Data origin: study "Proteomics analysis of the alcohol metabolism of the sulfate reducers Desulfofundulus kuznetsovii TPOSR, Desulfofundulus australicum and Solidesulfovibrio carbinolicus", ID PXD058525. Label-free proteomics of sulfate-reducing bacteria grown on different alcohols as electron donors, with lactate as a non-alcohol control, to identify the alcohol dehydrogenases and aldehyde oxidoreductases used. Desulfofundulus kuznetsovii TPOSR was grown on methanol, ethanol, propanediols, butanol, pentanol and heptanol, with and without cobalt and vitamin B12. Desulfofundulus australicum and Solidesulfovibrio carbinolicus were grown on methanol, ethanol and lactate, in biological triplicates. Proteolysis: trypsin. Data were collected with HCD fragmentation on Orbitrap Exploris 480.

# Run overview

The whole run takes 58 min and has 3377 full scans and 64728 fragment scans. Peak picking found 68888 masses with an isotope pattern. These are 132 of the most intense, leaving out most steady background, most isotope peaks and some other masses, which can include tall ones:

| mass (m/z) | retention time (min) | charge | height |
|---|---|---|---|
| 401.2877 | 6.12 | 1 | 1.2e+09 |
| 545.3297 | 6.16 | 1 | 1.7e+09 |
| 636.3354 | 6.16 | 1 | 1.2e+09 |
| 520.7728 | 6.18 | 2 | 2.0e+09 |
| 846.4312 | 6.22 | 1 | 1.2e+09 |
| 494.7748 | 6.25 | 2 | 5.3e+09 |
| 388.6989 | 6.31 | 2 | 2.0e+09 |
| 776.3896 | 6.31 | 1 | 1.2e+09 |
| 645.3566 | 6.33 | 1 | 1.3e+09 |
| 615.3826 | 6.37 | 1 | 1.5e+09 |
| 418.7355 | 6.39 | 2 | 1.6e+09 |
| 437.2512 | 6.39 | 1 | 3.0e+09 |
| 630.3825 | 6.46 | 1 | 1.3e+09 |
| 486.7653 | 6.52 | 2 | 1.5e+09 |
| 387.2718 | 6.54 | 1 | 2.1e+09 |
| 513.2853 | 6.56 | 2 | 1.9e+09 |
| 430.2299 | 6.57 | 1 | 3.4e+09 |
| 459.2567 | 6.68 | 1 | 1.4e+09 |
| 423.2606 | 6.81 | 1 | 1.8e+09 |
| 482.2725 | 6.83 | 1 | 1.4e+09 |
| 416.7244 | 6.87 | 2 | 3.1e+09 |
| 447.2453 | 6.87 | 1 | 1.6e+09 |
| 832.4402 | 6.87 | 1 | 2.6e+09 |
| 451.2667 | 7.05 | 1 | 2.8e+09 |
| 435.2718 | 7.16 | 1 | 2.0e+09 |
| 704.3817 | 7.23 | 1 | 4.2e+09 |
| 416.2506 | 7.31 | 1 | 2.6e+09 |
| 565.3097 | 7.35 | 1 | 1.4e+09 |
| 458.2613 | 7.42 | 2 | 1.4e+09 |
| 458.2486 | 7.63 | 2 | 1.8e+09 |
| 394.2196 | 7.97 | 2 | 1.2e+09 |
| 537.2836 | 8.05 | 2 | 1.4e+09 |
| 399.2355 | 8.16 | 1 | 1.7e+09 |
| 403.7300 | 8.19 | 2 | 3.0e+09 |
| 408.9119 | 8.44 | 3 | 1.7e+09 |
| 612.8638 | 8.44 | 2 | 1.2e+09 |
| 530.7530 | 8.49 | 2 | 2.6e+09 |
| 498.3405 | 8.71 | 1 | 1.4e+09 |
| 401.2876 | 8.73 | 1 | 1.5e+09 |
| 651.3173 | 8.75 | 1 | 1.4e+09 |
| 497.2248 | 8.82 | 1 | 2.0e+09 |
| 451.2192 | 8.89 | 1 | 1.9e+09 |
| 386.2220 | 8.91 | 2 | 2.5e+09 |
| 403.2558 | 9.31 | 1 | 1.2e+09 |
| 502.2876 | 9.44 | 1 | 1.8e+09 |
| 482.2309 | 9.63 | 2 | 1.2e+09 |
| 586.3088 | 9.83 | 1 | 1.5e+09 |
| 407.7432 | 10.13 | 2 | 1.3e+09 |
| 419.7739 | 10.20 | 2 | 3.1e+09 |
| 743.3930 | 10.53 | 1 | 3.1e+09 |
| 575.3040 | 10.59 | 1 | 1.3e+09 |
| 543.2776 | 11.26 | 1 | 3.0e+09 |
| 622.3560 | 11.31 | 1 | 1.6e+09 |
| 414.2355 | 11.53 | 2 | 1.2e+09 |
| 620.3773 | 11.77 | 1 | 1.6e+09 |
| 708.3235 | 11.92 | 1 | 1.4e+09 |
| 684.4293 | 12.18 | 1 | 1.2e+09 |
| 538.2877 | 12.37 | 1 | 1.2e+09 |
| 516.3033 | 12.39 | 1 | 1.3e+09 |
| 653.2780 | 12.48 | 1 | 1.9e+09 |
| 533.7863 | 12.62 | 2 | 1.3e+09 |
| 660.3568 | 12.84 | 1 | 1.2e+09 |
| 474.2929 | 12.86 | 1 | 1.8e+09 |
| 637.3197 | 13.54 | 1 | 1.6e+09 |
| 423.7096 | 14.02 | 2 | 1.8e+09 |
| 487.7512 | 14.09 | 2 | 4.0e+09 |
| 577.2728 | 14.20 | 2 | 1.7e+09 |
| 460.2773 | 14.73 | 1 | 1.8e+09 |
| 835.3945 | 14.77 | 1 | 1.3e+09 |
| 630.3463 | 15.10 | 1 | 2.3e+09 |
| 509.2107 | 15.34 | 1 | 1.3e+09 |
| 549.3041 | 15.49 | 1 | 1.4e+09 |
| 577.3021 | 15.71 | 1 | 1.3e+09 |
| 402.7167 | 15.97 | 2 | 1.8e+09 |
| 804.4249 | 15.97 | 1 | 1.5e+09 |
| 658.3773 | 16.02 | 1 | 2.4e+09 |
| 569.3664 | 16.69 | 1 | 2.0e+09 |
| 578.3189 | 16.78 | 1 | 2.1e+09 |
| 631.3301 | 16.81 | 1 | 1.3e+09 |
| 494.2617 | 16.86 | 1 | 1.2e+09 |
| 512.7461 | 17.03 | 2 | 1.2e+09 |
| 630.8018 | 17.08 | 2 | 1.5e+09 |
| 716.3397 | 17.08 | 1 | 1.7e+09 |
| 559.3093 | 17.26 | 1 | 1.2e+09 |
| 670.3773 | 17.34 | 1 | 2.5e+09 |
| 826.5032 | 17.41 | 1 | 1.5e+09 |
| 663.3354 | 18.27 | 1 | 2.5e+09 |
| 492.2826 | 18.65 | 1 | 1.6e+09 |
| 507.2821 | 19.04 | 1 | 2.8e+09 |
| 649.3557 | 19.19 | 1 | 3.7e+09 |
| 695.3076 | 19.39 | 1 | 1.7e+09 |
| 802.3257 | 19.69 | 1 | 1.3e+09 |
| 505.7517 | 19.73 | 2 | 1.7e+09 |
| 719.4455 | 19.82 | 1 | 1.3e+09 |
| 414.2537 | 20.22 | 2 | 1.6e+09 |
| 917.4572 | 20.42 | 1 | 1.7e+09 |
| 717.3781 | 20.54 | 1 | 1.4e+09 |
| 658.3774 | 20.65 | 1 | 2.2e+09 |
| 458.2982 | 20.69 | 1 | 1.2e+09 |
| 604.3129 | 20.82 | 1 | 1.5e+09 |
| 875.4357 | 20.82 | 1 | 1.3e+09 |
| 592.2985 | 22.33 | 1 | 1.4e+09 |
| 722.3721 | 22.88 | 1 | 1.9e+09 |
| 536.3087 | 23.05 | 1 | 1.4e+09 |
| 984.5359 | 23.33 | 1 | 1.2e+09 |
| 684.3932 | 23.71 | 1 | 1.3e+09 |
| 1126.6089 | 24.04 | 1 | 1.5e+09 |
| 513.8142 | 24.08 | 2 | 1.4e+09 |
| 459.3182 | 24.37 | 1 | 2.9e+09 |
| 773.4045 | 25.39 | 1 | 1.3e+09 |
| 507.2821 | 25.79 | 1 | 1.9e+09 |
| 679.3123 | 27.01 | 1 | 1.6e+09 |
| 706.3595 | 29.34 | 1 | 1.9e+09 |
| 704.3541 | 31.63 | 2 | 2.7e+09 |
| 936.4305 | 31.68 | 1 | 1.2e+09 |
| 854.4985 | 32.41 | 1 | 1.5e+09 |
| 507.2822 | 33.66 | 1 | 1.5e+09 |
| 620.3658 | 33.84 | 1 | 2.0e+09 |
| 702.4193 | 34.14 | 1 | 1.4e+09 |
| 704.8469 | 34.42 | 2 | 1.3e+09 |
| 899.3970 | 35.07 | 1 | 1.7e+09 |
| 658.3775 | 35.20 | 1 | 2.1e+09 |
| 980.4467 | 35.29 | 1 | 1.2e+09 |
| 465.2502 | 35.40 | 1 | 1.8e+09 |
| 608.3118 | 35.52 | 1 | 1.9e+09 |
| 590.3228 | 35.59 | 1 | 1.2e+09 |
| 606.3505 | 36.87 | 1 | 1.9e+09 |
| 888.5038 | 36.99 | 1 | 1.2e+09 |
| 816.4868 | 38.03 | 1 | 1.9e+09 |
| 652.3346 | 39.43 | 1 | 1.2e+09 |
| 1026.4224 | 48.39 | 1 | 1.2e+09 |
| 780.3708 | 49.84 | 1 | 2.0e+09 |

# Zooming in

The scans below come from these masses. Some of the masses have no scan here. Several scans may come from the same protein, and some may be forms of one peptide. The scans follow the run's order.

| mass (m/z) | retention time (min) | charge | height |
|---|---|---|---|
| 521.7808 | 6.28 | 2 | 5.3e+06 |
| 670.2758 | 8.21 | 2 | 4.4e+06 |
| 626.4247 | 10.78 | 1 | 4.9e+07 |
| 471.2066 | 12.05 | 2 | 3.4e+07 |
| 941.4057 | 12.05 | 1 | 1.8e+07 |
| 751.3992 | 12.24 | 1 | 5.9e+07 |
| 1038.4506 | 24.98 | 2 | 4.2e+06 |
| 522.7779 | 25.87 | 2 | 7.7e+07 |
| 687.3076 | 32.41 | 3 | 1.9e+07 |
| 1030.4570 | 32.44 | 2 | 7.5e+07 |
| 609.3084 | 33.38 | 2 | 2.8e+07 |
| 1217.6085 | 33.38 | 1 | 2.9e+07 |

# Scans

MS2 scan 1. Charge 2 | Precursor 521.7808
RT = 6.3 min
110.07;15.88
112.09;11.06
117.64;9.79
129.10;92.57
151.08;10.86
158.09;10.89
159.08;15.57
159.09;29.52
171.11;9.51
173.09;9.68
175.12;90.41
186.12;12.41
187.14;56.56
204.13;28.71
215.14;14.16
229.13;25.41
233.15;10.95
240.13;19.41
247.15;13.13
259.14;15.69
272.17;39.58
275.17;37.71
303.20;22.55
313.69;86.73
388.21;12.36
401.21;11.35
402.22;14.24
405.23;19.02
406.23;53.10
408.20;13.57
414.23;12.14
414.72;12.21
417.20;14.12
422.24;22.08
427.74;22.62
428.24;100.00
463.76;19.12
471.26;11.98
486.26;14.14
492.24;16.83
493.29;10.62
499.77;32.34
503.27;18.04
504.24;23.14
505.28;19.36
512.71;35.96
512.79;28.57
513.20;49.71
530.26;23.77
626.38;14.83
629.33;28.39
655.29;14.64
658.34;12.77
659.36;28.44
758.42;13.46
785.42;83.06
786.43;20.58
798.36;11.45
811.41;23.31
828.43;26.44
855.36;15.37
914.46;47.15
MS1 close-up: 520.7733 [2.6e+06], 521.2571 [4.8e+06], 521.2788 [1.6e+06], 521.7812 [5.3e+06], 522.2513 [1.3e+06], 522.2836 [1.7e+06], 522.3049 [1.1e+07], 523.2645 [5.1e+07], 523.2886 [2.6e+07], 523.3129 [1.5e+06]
Ion assignments: 112.09 [R-17 immonium]; 158.09 [y1-17]; 175.12 [y1]; 240.13 [b2-18]; 272.17 [y2]; 401.21 [y3]; 414.23 [b4]; 530.26 [y4]; 629.33 [y5]; 785.42 [y7]; 914.46 [y8]
Peptide matches:
#1 KEGVVEEPR (firm, 99%)
From: Fe-S oxidoreductase (SAMN02745219_02671, A0A1M6JQL7, Desulfofundulus thermosubterraneus)

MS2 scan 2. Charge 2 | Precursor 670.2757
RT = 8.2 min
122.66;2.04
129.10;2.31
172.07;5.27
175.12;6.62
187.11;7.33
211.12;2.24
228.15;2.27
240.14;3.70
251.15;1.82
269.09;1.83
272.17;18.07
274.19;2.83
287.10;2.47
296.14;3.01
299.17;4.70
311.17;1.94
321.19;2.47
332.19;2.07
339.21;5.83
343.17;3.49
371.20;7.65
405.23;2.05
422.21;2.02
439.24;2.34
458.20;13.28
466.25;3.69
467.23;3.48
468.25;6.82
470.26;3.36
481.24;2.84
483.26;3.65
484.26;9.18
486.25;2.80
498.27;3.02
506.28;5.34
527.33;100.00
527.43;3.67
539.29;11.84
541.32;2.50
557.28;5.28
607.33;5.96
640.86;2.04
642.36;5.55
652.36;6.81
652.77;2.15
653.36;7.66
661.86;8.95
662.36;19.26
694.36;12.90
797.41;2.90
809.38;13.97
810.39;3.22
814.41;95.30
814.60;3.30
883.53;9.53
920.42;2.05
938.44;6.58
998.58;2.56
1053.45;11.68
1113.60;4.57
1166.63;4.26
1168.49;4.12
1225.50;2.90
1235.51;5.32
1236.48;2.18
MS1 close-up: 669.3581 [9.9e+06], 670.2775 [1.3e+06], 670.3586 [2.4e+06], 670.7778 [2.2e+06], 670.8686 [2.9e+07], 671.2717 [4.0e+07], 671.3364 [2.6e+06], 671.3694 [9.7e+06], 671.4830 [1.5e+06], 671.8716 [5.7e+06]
Ion assignments: 172.07 [b2]; 175.12 [y1]; 269.09 [b3-18]; 274.19 [y2]; 287.10 [b3]; 405.23 [y3]; 506.28 [y4]; 607.33 [y5]; 694.36 [y6]; 809.38 [y7]; 920.42 [y8-18]; 938.44 [y8]; 1053.45 [y9]; 1168.49 [y10]; 1225.50 [y11]
Peptide matches:
#1 NGDDEDSTTMVR (firm, 99%)
From: Fe-S oxidoreductase (SAMN02745219_02671, A0A1M6JQL7, Desulfofundulus thermosubterraneus)

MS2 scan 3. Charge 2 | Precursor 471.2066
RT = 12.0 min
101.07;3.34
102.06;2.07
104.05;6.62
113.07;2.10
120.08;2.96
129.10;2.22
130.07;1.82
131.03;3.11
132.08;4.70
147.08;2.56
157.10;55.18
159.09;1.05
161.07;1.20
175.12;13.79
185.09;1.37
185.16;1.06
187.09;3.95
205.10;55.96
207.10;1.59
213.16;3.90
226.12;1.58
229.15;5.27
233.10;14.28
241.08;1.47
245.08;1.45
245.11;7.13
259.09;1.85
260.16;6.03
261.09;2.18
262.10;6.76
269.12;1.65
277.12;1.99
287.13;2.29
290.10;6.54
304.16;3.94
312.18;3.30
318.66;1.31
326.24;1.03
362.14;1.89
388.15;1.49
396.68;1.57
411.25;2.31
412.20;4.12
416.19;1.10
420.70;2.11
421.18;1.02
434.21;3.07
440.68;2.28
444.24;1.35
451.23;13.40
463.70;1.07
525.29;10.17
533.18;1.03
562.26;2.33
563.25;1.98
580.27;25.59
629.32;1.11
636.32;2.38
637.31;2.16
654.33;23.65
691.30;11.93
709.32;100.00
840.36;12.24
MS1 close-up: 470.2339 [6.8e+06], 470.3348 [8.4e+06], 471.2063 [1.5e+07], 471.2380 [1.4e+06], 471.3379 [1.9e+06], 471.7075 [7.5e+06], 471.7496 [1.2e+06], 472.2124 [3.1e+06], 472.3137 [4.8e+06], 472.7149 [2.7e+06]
Ion assignments: 102.06 [E immonium]; 104.05 [M immonium]; 120.08 [F immonium]; 175.12 [y1]; 205.10 [a2]; 233.10 [b2]; 241.08 [int EE-18]; 259.09 [int EE]; 261.09 [int ME]; 277.12 [int EF]; 287.13 [y2-17]; 304.16 [y2]; 362.14 [b3]; 434.21 [y3-17]; 451.23 [y3]; 562.26 [y4-18]; 580.27 [y4]; 691.30 [y5-18]; 709.32 [y5]; 840.36 [y6]
Peptide matches:
#1 TMEEFER (firm, 99%)
From: Fe-S oxidoreductase (SAMN02745219_02671, A0A1M6JQL7, Desulfofundulus thermosubterraneus)

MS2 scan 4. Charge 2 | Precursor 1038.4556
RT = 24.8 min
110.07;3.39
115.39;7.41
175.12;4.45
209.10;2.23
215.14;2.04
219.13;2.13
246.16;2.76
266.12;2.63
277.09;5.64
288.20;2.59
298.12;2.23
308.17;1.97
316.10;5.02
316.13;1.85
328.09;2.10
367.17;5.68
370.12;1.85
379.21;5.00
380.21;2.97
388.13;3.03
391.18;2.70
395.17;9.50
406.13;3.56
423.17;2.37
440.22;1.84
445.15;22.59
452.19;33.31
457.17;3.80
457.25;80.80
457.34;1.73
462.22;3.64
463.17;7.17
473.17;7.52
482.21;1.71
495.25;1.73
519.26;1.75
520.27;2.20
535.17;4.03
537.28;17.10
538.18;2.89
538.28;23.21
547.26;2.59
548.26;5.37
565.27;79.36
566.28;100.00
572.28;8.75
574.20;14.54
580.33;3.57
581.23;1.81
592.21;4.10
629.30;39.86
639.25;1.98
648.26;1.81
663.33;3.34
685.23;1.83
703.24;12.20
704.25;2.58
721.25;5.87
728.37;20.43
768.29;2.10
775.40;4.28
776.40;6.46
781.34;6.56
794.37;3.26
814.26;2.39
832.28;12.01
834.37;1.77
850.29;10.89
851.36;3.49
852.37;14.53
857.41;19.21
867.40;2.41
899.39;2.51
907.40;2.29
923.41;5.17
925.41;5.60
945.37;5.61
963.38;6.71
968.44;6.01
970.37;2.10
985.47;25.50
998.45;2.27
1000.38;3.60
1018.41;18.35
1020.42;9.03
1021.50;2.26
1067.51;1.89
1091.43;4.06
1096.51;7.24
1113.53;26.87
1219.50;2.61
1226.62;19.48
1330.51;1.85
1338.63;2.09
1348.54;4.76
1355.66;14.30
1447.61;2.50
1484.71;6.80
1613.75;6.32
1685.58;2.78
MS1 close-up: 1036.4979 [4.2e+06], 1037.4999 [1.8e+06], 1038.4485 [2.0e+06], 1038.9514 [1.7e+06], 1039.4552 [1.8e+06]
Ion assignments: 175.12 [y1]; 246.16 [y2]; 277.09 [int M(ox)E]; 298.12 [b2-18]; 370.12 [int EEE-18]; 388.13 [int EEE]; 406.13 [int M(ox)EE]; 440.22 [y4-17]; 445.15 [b3-18]; 457.25 [y4]; 463.17 [b3]; 535.17 [int M(ox)EEE]; 548.26 [y10-18(2+)]; 572.28 [y5]; 574.20 [b4-18]; 592.21 [b4]; 629.30 [y6]; 703.24 [b5-18]; 721.25 [b5]; 728.37 [y7]; 832.28 [b6-18]; 850.29 [b6]; 857.41 [y8]; 945.37 [b7-18]; 963.38 [b7]; 968.44 [y9-17]; 985.47 [y9]; 1091.43 [b8]; 1096.51 [y10-17]; 1113.53 [y10]; 1219.50 [b9]; 1226.62 [y11]; 1338.63 [y12-17]; 1348.54 [b10]; 1355.66 [y12]; 1447.61 [b11]; 1484.71 [y13]; 1613.75 [y14]
Peptide matches:
#1 EWM(ox)EEELQQEVGDPNAR (firm, 99%)
From: Fe-S oxidoreductase (SAMN02745219_02671, A0A1M6JQL7, Desulfofundulus thermosubterraneus)

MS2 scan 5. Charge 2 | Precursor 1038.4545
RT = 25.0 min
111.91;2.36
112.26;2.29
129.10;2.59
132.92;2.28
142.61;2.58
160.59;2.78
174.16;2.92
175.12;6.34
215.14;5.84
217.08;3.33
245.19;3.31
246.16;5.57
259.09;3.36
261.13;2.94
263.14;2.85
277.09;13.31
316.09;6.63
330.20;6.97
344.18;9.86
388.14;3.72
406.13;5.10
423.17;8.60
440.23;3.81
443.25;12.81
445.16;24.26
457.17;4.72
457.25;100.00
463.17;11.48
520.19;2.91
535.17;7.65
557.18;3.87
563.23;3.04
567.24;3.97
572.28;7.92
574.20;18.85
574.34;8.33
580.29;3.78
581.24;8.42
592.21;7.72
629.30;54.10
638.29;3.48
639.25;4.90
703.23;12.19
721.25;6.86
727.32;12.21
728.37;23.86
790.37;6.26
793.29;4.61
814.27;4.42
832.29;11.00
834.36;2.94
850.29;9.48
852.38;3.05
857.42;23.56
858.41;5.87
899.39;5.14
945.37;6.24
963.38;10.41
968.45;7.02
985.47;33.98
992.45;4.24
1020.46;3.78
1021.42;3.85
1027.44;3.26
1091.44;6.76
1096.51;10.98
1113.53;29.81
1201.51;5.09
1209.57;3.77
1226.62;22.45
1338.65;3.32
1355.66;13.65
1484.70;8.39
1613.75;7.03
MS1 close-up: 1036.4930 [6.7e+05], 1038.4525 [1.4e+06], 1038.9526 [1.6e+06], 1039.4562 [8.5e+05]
Same precursor as scan 4 and at about the same time. Shared peaks include scan 4's y7, y8, y9, y10, y11, y12, y13 and y14.
Ion assignments: 175.12 [y1]; 246.16 [y2]; 259.09 [int EE]; 277.09 [int M(ox)E]; 388.14 [int EEE]; 406.13 [int M(ox)EE]; 440.23 [y4-17]; 445.16 [b3-18]; 457.25 [y4]; 463.17 [b3]; 535.17 [int M(ox)EEE]; 572.28 [y5]; 574.20 [b4-18]; 592.21 [b4]; 629.30 [y6]; 703.23 [b5-18]; 721.25 [b5]; 728.37 [y7]; 832.29 [b6-18]; 850.29 [b6]; 857.42 [y8]; 899.39 [b7-64]; 945.37 [b7-18]; 963.38 [b7]; 968.45 [y9-17]; 985.47 [y9]; 1027.44 [b8-64]; 1091.44 [b8]; 1096.51 [y10-17]; 1113.53 [y10]; 1209.57 [y11-17]; 1226.62 [y11]; 1355.66 [y12]; 1484.70 [y13]; 1613.75 [y14]
Peptide matches:
#1 EWM(ox)EEELQQEVGDPNAR (good, 95%)
From: Fe-S oxidoreductase (SAMN02745219_02671, A0A1M6JQL7, Desulfofundulus thermosubterraneus)

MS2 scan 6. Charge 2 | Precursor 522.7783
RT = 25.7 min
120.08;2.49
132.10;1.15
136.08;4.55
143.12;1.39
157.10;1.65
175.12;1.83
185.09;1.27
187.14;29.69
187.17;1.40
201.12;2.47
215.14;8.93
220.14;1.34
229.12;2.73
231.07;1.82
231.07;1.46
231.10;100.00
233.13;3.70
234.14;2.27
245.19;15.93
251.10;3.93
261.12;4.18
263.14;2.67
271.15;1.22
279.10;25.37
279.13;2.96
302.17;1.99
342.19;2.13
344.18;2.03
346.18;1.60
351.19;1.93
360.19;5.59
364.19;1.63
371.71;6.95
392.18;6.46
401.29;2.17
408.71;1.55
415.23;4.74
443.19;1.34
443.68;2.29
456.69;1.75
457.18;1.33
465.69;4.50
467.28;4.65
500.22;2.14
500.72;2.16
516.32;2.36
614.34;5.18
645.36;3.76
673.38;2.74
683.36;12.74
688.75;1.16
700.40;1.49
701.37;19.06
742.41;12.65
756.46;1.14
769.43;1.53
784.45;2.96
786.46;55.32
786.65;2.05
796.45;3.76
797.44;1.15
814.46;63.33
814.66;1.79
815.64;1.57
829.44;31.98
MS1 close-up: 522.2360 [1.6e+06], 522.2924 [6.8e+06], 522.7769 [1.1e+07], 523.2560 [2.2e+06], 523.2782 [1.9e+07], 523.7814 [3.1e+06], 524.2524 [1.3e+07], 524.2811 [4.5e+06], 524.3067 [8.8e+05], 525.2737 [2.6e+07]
Ion assignments: 187.14 [int TI-28]; 201.12 [int LD-28]; 215.14 [int TI]; 229.12 [int LD]; 231.10 [b2]; 271.15 [y5-18(2+)]; 342.19 [b7-18(2+)]; 344.18 [b3]; 351.19 [b7(2+)]; 415.23 [b4]; 683.36 [b7-18]; 701.37 [b7]; 796.45 [b8-18]; 797.44 [b8-17]; 814.46 [b8]
Peptide matches:
#1 ETIAASKLDP (tentative, 40%)
From: Fe-S oxidoreductase (SAMN02745219_02671, A0A1M6JQL7, Desulfofundulus thermosubterraneus), if the peptide is right

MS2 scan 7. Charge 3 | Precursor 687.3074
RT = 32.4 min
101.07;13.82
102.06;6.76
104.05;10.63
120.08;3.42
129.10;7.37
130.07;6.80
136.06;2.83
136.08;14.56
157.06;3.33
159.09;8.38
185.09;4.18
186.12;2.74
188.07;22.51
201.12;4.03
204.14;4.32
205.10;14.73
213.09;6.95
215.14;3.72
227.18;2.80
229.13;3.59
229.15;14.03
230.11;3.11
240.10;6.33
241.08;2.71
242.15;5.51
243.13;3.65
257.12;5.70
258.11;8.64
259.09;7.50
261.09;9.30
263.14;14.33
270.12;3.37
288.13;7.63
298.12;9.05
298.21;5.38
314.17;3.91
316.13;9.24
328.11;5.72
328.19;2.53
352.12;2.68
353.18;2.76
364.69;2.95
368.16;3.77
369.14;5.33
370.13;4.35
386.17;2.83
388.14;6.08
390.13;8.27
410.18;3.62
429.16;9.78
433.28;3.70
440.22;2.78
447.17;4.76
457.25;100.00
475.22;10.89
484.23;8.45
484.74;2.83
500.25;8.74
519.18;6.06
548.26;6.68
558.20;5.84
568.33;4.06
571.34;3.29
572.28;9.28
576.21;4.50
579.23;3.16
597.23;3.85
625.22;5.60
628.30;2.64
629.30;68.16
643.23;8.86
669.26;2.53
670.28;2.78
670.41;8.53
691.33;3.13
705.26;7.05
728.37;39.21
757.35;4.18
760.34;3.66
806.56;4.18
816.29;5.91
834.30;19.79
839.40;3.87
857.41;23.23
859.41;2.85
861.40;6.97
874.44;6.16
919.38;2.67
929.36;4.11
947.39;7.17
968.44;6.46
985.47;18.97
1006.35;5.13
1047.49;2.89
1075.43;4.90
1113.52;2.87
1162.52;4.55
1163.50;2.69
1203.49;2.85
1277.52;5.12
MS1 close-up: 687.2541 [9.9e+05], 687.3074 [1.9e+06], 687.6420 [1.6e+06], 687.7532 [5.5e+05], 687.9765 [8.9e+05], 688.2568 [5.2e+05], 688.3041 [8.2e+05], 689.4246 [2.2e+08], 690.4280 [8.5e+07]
Against scan 5, this peptide measures about 15.99 Da lighter. Shared peaks include that scan's y4, y5, y6, y7, y8, y9 and y10. Moved by the same mass: that scan's b3 to 447.17, b4 to 576.21, b5 to 705.26, b6 to 834.30, b7 to 947.39.
Ion assignments: 101.07 [Q immonium]; 102.06 [a1]; 104.05 [M immonium]; 159.09 [W immonium]; 185.09 [int DP-28]; 213.09 [int DP]; 215.14 [int EL-28]; 229.13 [y4(2+)]; 230.11 [int QE-28]; 240.10 [int QE-18]; 241.08 [int EE-18]; 242.15 [int LQ]; 243.13 [int EL]; 257.12 [int QQ]; 258.11 [int QE]; 259.09 [int EE]; 261.09 [int ME]; 288.13 [a2]; 298.12 [b2-18]; 316.13 [b2]; 364.69 [y7(2+)]; 370.13 [int EEE-18]; 386.17 [int QQE]; 388.14 [int EEE]; 390.13 [int MEE]; 429.16 [b3-18]; 440.22 [y4-17]; 447.17 [b3]; 457.25 [y4]; 484.23 [y9-18(2+)]; 519.18 [int MEEE]; 548.26 [y10-18(2+)]; 558.20 [b4-18]; 572.28 [y5]; 576.21 [b4]; 629.30 [y6]; 705.26 [b5]; 728.37 [y7]; 816.29 [b6-18]; 834.30 [b6]; 839.40 [y8-18]; 857.41 [y8]; 929.36 [b7-18]; 947.39 [b7]; 968.44 [y9-17]; 985.47 [y9]; 1075.43 [b8]; 1113.52 [y10]; 1203.49 [b9]
Peptide matches:
#1 EWMEEELQQEVGDPNAR (firm, 99%)
From: Fe-S oxidoreductase (SAMN02745219_02671, A0A1M6JQL7, Desulfofundulus thermosubterraneus)

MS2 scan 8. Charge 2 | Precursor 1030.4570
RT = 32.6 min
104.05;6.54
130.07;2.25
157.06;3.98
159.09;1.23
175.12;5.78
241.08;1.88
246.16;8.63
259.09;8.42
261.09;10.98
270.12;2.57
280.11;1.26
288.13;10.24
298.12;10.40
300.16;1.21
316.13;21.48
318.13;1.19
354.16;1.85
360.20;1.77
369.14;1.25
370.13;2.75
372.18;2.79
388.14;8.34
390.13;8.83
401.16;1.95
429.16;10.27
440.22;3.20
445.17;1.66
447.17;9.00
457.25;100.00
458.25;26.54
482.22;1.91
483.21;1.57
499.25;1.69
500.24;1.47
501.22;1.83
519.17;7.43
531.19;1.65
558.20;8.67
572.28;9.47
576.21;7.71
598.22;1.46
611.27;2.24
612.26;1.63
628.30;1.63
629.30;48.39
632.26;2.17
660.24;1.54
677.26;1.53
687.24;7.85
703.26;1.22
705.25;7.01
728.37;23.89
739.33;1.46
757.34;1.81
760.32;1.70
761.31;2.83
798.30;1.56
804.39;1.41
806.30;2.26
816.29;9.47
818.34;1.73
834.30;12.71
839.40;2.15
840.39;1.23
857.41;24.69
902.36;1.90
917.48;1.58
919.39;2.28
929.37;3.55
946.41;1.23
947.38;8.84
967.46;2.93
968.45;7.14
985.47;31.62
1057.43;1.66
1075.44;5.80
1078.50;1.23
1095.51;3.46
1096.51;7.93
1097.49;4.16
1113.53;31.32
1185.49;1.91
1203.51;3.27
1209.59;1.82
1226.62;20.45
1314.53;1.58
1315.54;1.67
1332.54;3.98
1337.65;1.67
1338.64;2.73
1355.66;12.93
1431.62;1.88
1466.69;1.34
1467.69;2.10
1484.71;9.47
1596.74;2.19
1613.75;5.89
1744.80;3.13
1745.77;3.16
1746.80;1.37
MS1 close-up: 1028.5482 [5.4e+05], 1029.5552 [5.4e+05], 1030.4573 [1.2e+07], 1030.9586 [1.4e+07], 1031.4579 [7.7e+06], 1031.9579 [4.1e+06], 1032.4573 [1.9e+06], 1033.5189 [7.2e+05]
The same neutral mass as scan 7, at another charge and at about the same time. Recurring here: scan 7's b8, y4, y5, y6, y7, y8, y9 and y10.
Ion assignments: 104.05 [M immonium]; 159.09 [W immonium]; 175.12 [y1]; 241.08 [int EE-18]; 246.16 [y2]; 259.09 [int EE]; 261.09 [int ME]; 288.13 [a2]; 298.12 [b2-18]; 316.13 [b2]; 318.13 [int WM]; 354.16 [int EEL-18]; 360.20 [y3]; 370.13 [int EEE-18]; 372.18 [int EEL]; 388.14 [int EEE]; 390.13 [int MEE]; 401.16 [int EVGD]; 429.16 [b3-18]; 440.22 [y4-17]; 447.17 [b3]; 457.25 [y4]; 499.25 [int ELQQ]; 500.24 [int EELQ]; 501.22 [int EEEL]; 519.17 [int MEEE]; 558.20 [b4-18]; 572.28 [y5]; 576.21 [b4]; 629.30 [y6]; 677.26 [a5]; 687.24 [b5-18]; 705.25 [b5]; 728.37 [y7]; 806.30 [a6]; 816.29 [b6-18]; 834.30 [b6]; 839.40 [y8-18]; 840.39 [y8-17]; 857.41 [y8]; 919.39 [a7]; 929.37 [b7-18]; 947.38 [b7]; 967.46 [y9-18]; 968.45 [y9-17]; 985.47 [y9]; 1057.43 [b8-18]; 1075.44 [b8]; 1095.51 [y10-18]; 1096.51 [y10-17]; 1113.53 [y10]; 1185.49 [b9-18]; 1209.59 [y11-17]; 1226.62 [y11]; 1314.53 [b10-18]; 1315.54 [b10-18 isotope]; 1332.54 [b10]; 1337.65 [y12-18]; 1338.64 [y12-17]; 1355.66 [y12]; 1431.62 [b11]; 1466.69 [y13-18]; 1467.69 [y13-18 isotope]; 1484.71 [y13]; 1613.75 [y14]
Peptide matches:
#1 EWMEEELQQEVGDPNAR (firm, 99%)
From: Fe-S oxidoreductase (SAMN02745219_02671, A0A1M6JQL7, Desulfofundulus thermosubterraneus)

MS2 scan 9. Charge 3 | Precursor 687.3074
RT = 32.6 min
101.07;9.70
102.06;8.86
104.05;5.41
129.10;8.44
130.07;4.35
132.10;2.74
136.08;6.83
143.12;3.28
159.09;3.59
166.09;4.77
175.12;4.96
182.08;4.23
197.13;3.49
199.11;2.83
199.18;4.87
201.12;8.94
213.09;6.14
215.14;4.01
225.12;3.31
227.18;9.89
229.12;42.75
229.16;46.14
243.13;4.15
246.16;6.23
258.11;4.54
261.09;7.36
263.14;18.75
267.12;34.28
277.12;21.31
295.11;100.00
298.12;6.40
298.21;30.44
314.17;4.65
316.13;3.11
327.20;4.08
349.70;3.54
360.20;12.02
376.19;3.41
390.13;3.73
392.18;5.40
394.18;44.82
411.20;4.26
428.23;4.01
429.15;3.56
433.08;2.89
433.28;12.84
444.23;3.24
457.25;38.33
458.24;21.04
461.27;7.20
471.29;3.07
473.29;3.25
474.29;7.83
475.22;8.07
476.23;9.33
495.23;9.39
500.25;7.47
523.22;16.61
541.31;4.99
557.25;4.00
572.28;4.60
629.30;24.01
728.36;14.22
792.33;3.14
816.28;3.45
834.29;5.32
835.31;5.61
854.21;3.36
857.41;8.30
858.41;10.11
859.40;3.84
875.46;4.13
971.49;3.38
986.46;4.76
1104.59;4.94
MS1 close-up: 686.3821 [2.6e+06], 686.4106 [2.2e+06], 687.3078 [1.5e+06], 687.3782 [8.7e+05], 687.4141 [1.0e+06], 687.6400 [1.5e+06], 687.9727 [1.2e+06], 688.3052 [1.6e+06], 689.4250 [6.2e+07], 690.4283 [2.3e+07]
Same precursor as scan 7 and at about the same time. The peaks in common include scan 7's b2, b6, y4, y5, y6, y7 and y8.
Ion assignments: 101.07 [Q immonium]; 102.06 [a1]; 104.05 [M immonium]; 159.09 [W immonium]; 175.12 [y1]; 246.16 [y2]; 298.12 [b2-18]; 316.13 [b2]; 360.20 [y3]; 429.15 [b3-18]; 457.25 [y4]; 572.28 [y5]; 629.30 [y6]; 728.36 [y7]; 816.28 [b6-18]; 834.29 [b6]; 857.41 [y8]
Peptide matches:
#1 EWMEEELQQEVGDPNAR (firm, 99%)
From: Fe-S oxidoreductase (SAMN02745219_02671, A0A1M6JQL7, Desulfofundulus thermosubterraneus)

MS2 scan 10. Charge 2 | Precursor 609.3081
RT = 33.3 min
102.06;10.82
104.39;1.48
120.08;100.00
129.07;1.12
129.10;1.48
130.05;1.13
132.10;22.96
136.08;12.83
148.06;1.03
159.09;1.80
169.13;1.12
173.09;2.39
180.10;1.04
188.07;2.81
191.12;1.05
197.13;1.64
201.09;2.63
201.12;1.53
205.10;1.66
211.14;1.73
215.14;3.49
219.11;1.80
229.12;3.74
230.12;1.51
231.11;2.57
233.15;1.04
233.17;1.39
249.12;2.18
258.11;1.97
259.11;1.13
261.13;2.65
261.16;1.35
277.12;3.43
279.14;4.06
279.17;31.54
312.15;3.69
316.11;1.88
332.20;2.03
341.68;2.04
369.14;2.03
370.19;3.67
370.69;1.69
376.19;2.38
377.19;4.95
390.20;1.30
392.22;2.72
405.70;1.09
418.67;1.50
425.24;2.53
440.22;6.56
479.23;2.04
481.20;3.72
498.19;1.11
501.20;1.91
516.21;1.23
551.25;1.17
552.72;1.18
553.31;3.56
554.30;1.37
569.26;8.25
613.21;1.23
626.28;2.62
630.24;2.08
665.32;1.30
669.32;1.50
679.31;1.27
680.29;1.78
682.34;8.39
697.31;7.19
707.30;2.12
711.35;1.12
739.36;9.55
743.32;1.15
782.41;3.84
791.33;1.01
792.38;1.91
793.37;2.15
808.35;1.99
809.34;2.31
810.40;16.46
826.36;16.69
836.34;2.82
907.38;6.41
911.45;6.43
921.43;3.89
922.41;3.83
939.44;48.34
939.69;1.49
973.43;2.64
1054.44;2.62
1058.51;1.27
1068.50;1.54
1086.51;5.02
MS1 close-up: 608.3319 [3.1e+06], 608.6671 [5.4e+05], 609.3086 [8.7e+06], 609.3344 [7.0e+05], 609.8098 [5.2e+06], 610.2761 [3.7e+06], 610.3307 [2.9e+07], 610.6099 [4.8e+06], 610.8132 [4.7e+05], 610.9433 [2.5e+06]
Ion assignments: 102.06 [E immonium]; 120.08 [F immonium]; 129.07 [int GA]; 132.10 [y1]; 169.13 [int PV-28]; 173.09 [int AE-28]; 197.13 [int PV]; 201.09 [int AE]; 211.14 [b2]; 249.12 [int EF-28]; 258.11 [int QE]; 259.11 [int EF-18]; 261.16 [y2-18]; 277.12 [int EF]; 279.17 [y2]; 312.15 [int PVD]; 390.20 [y3-18]; 425.24 [b4]; 440.22 [int PVDQ]; 569.26 [int PVDQE]; 626.28 [int PVDQEG]; 665.32 [y6]; 682.34 [b6]; 739.36 [b7]; 793.37 [y7]; 810.40 [b8]; 911.45 [a9]; 921.43 [b9-18]; 922.41 [b9-17]; 939.44 [b9]; 1058.51 [a10]; 1068.50 [b10-18]; 1086.51 [b10]
Peptide matches:
#1 IPVDQEGAEFL (firm, 99%)
From: Fe-S oxidoreductase (SAMN02745219_02671, A0A1M6JQL7, Desulfofundulus thermosubterraneus)

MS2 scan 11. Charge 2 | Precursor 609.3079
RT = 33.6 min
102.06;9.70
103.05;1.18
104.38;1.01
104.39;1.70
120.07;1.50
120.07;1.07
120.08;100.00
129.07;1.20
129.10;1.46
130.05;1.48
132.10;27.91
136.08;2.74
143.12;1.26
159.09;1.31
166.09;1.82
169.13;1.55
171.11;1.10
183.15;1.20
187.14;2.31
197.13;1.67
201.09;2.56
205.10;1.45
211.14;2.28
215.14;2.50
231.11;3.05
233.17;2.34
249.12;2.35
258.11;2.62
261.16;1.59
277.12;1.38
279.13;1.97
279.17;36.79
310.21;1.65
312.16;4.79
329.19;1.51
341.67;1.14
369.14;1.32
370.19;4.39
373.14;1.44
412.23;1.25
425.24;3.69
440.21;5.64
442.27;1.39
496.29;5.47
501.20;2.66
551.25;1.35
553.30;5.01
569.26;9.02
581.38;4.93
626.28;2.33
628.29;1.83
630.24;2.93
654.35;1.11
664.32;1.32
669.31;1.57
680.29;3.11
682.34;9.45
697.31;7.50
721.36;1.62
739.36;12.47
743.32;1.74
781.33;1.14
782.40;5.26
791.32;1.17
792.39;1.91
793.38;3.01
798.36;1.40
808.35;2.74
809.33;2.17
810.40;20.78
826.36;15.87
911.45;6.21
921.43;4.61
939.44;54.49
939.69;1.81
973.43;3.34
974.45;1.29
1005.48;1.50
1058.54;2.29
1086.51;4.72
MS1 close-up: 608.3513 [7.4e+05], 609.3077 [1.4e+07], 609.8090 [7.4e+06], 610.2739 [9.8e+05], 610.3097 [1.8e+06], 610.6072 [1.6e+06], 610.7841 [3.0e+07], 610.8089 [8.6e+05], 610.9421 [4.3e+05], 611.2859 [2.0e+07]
Same precursor as scan 10 and at about the same time. Shared peaks include scan 10's b6, b7, b8, b9, b10, y1, y2 and y7.
Ion assignments: 102.06 [E immonium]; 120.08 [F immonium]; 129.07 [int GA]; 132.10 [y1]; 169.13 [int PV-28]; 183.15 [a2]; 197.13 [int PV]; 201.09 [int AE]; 211.14 [b2]; 249.12 [int EF-28]; 258.11 [int QE]; 261.16 [y2-18]; 277.12 [int EF]; 279.17 [y2]; 310.21 [b3]; 312.16 [int PVD]; 373.14 [int DQE]; 425.24 [b4]; 440.21 [int PVDQ]; 553.30 [b5]; 569.26 [int PVDQE]; 626.28 [int PVDQEG]; 682.34 [b6]; 721.36 [b7-18]; 739.36 [b7]; 782.40 [a8]; 792.39 [b8-18]; 793.38 [y7]; 810.40 [b8]; 911.45 [a9]; 921.43 [b9-18]; 939.44 [b9]; 1086.51 [b10]
Peptide matches:
#1 IPVDQEGAEFL (firm, 98%)
From: Fe-S oxidoreductase (SAMN02745219_02671, A0A1M6JQL7, Desulfofundulus thermosubterraneus)

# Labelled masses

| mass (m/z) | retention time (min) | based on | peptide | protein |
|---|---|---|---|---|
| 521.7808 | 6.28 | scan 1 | KEGVVEEPR | Fe-S oxidoreductase (A0A1M6JQL7) |
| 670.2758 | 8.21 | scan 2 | NGDDEDSTTMVR | Fe-S oxidoreductase (A0A1M6JQL7) |
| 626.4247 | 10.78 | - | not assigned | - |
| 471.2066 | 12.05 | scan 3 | TMEEFER | Fe-S oxidoreductase (A0A1M6JQL7) |
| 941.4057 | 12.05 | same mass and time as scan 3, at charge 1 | TMEEFER | Fe-S oxidoreductase (A0A1M6JQL7) |
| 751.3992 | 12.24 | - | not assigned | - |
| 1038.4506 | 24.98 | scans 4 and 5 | EWM(ox)EEELQQEVGDPNAR | Fe-S oxidoreductase (A0A1M6JQL7) |
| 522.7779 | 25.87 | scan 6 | ETIAASKLDP (only a guess) | Fe-S oxidoreductase (A0A1M6JQL7), if the peptide is right |
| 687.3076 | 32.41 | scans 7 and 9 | EWMEEELQQEVGDPNAR | Fe-S oxidoreductase (A0A1M6JQL7) |
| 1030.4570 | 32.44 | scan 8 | EWMEEELQQEVGDPNAR | Fe-S oxidoreductase (A0A1M6JQL7) |
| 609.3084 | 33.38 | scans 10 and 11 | IPVDQEGAEFL | Fe-S oxidoreductase (A0A1M6JQL7) |
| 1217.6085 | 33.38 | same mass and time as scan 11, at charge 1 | IPVDQEGAEFL | Fe-S oxidoreductase (A0A1M6JQL7) |

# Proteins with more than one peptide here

- Scans 1, 2, 3, 4, 5, 7, 8, 9, 10 and 11: 5 peptides of Fe-S oxidoreductase (SAMN02745219_02671, A0A1M6JQL7, Desulfofundulus thermosubterraneus). These scans cover residues 141-168, 213-224, 226-232 and 303-311 of its 417 residues. Scan 6 may belong here too.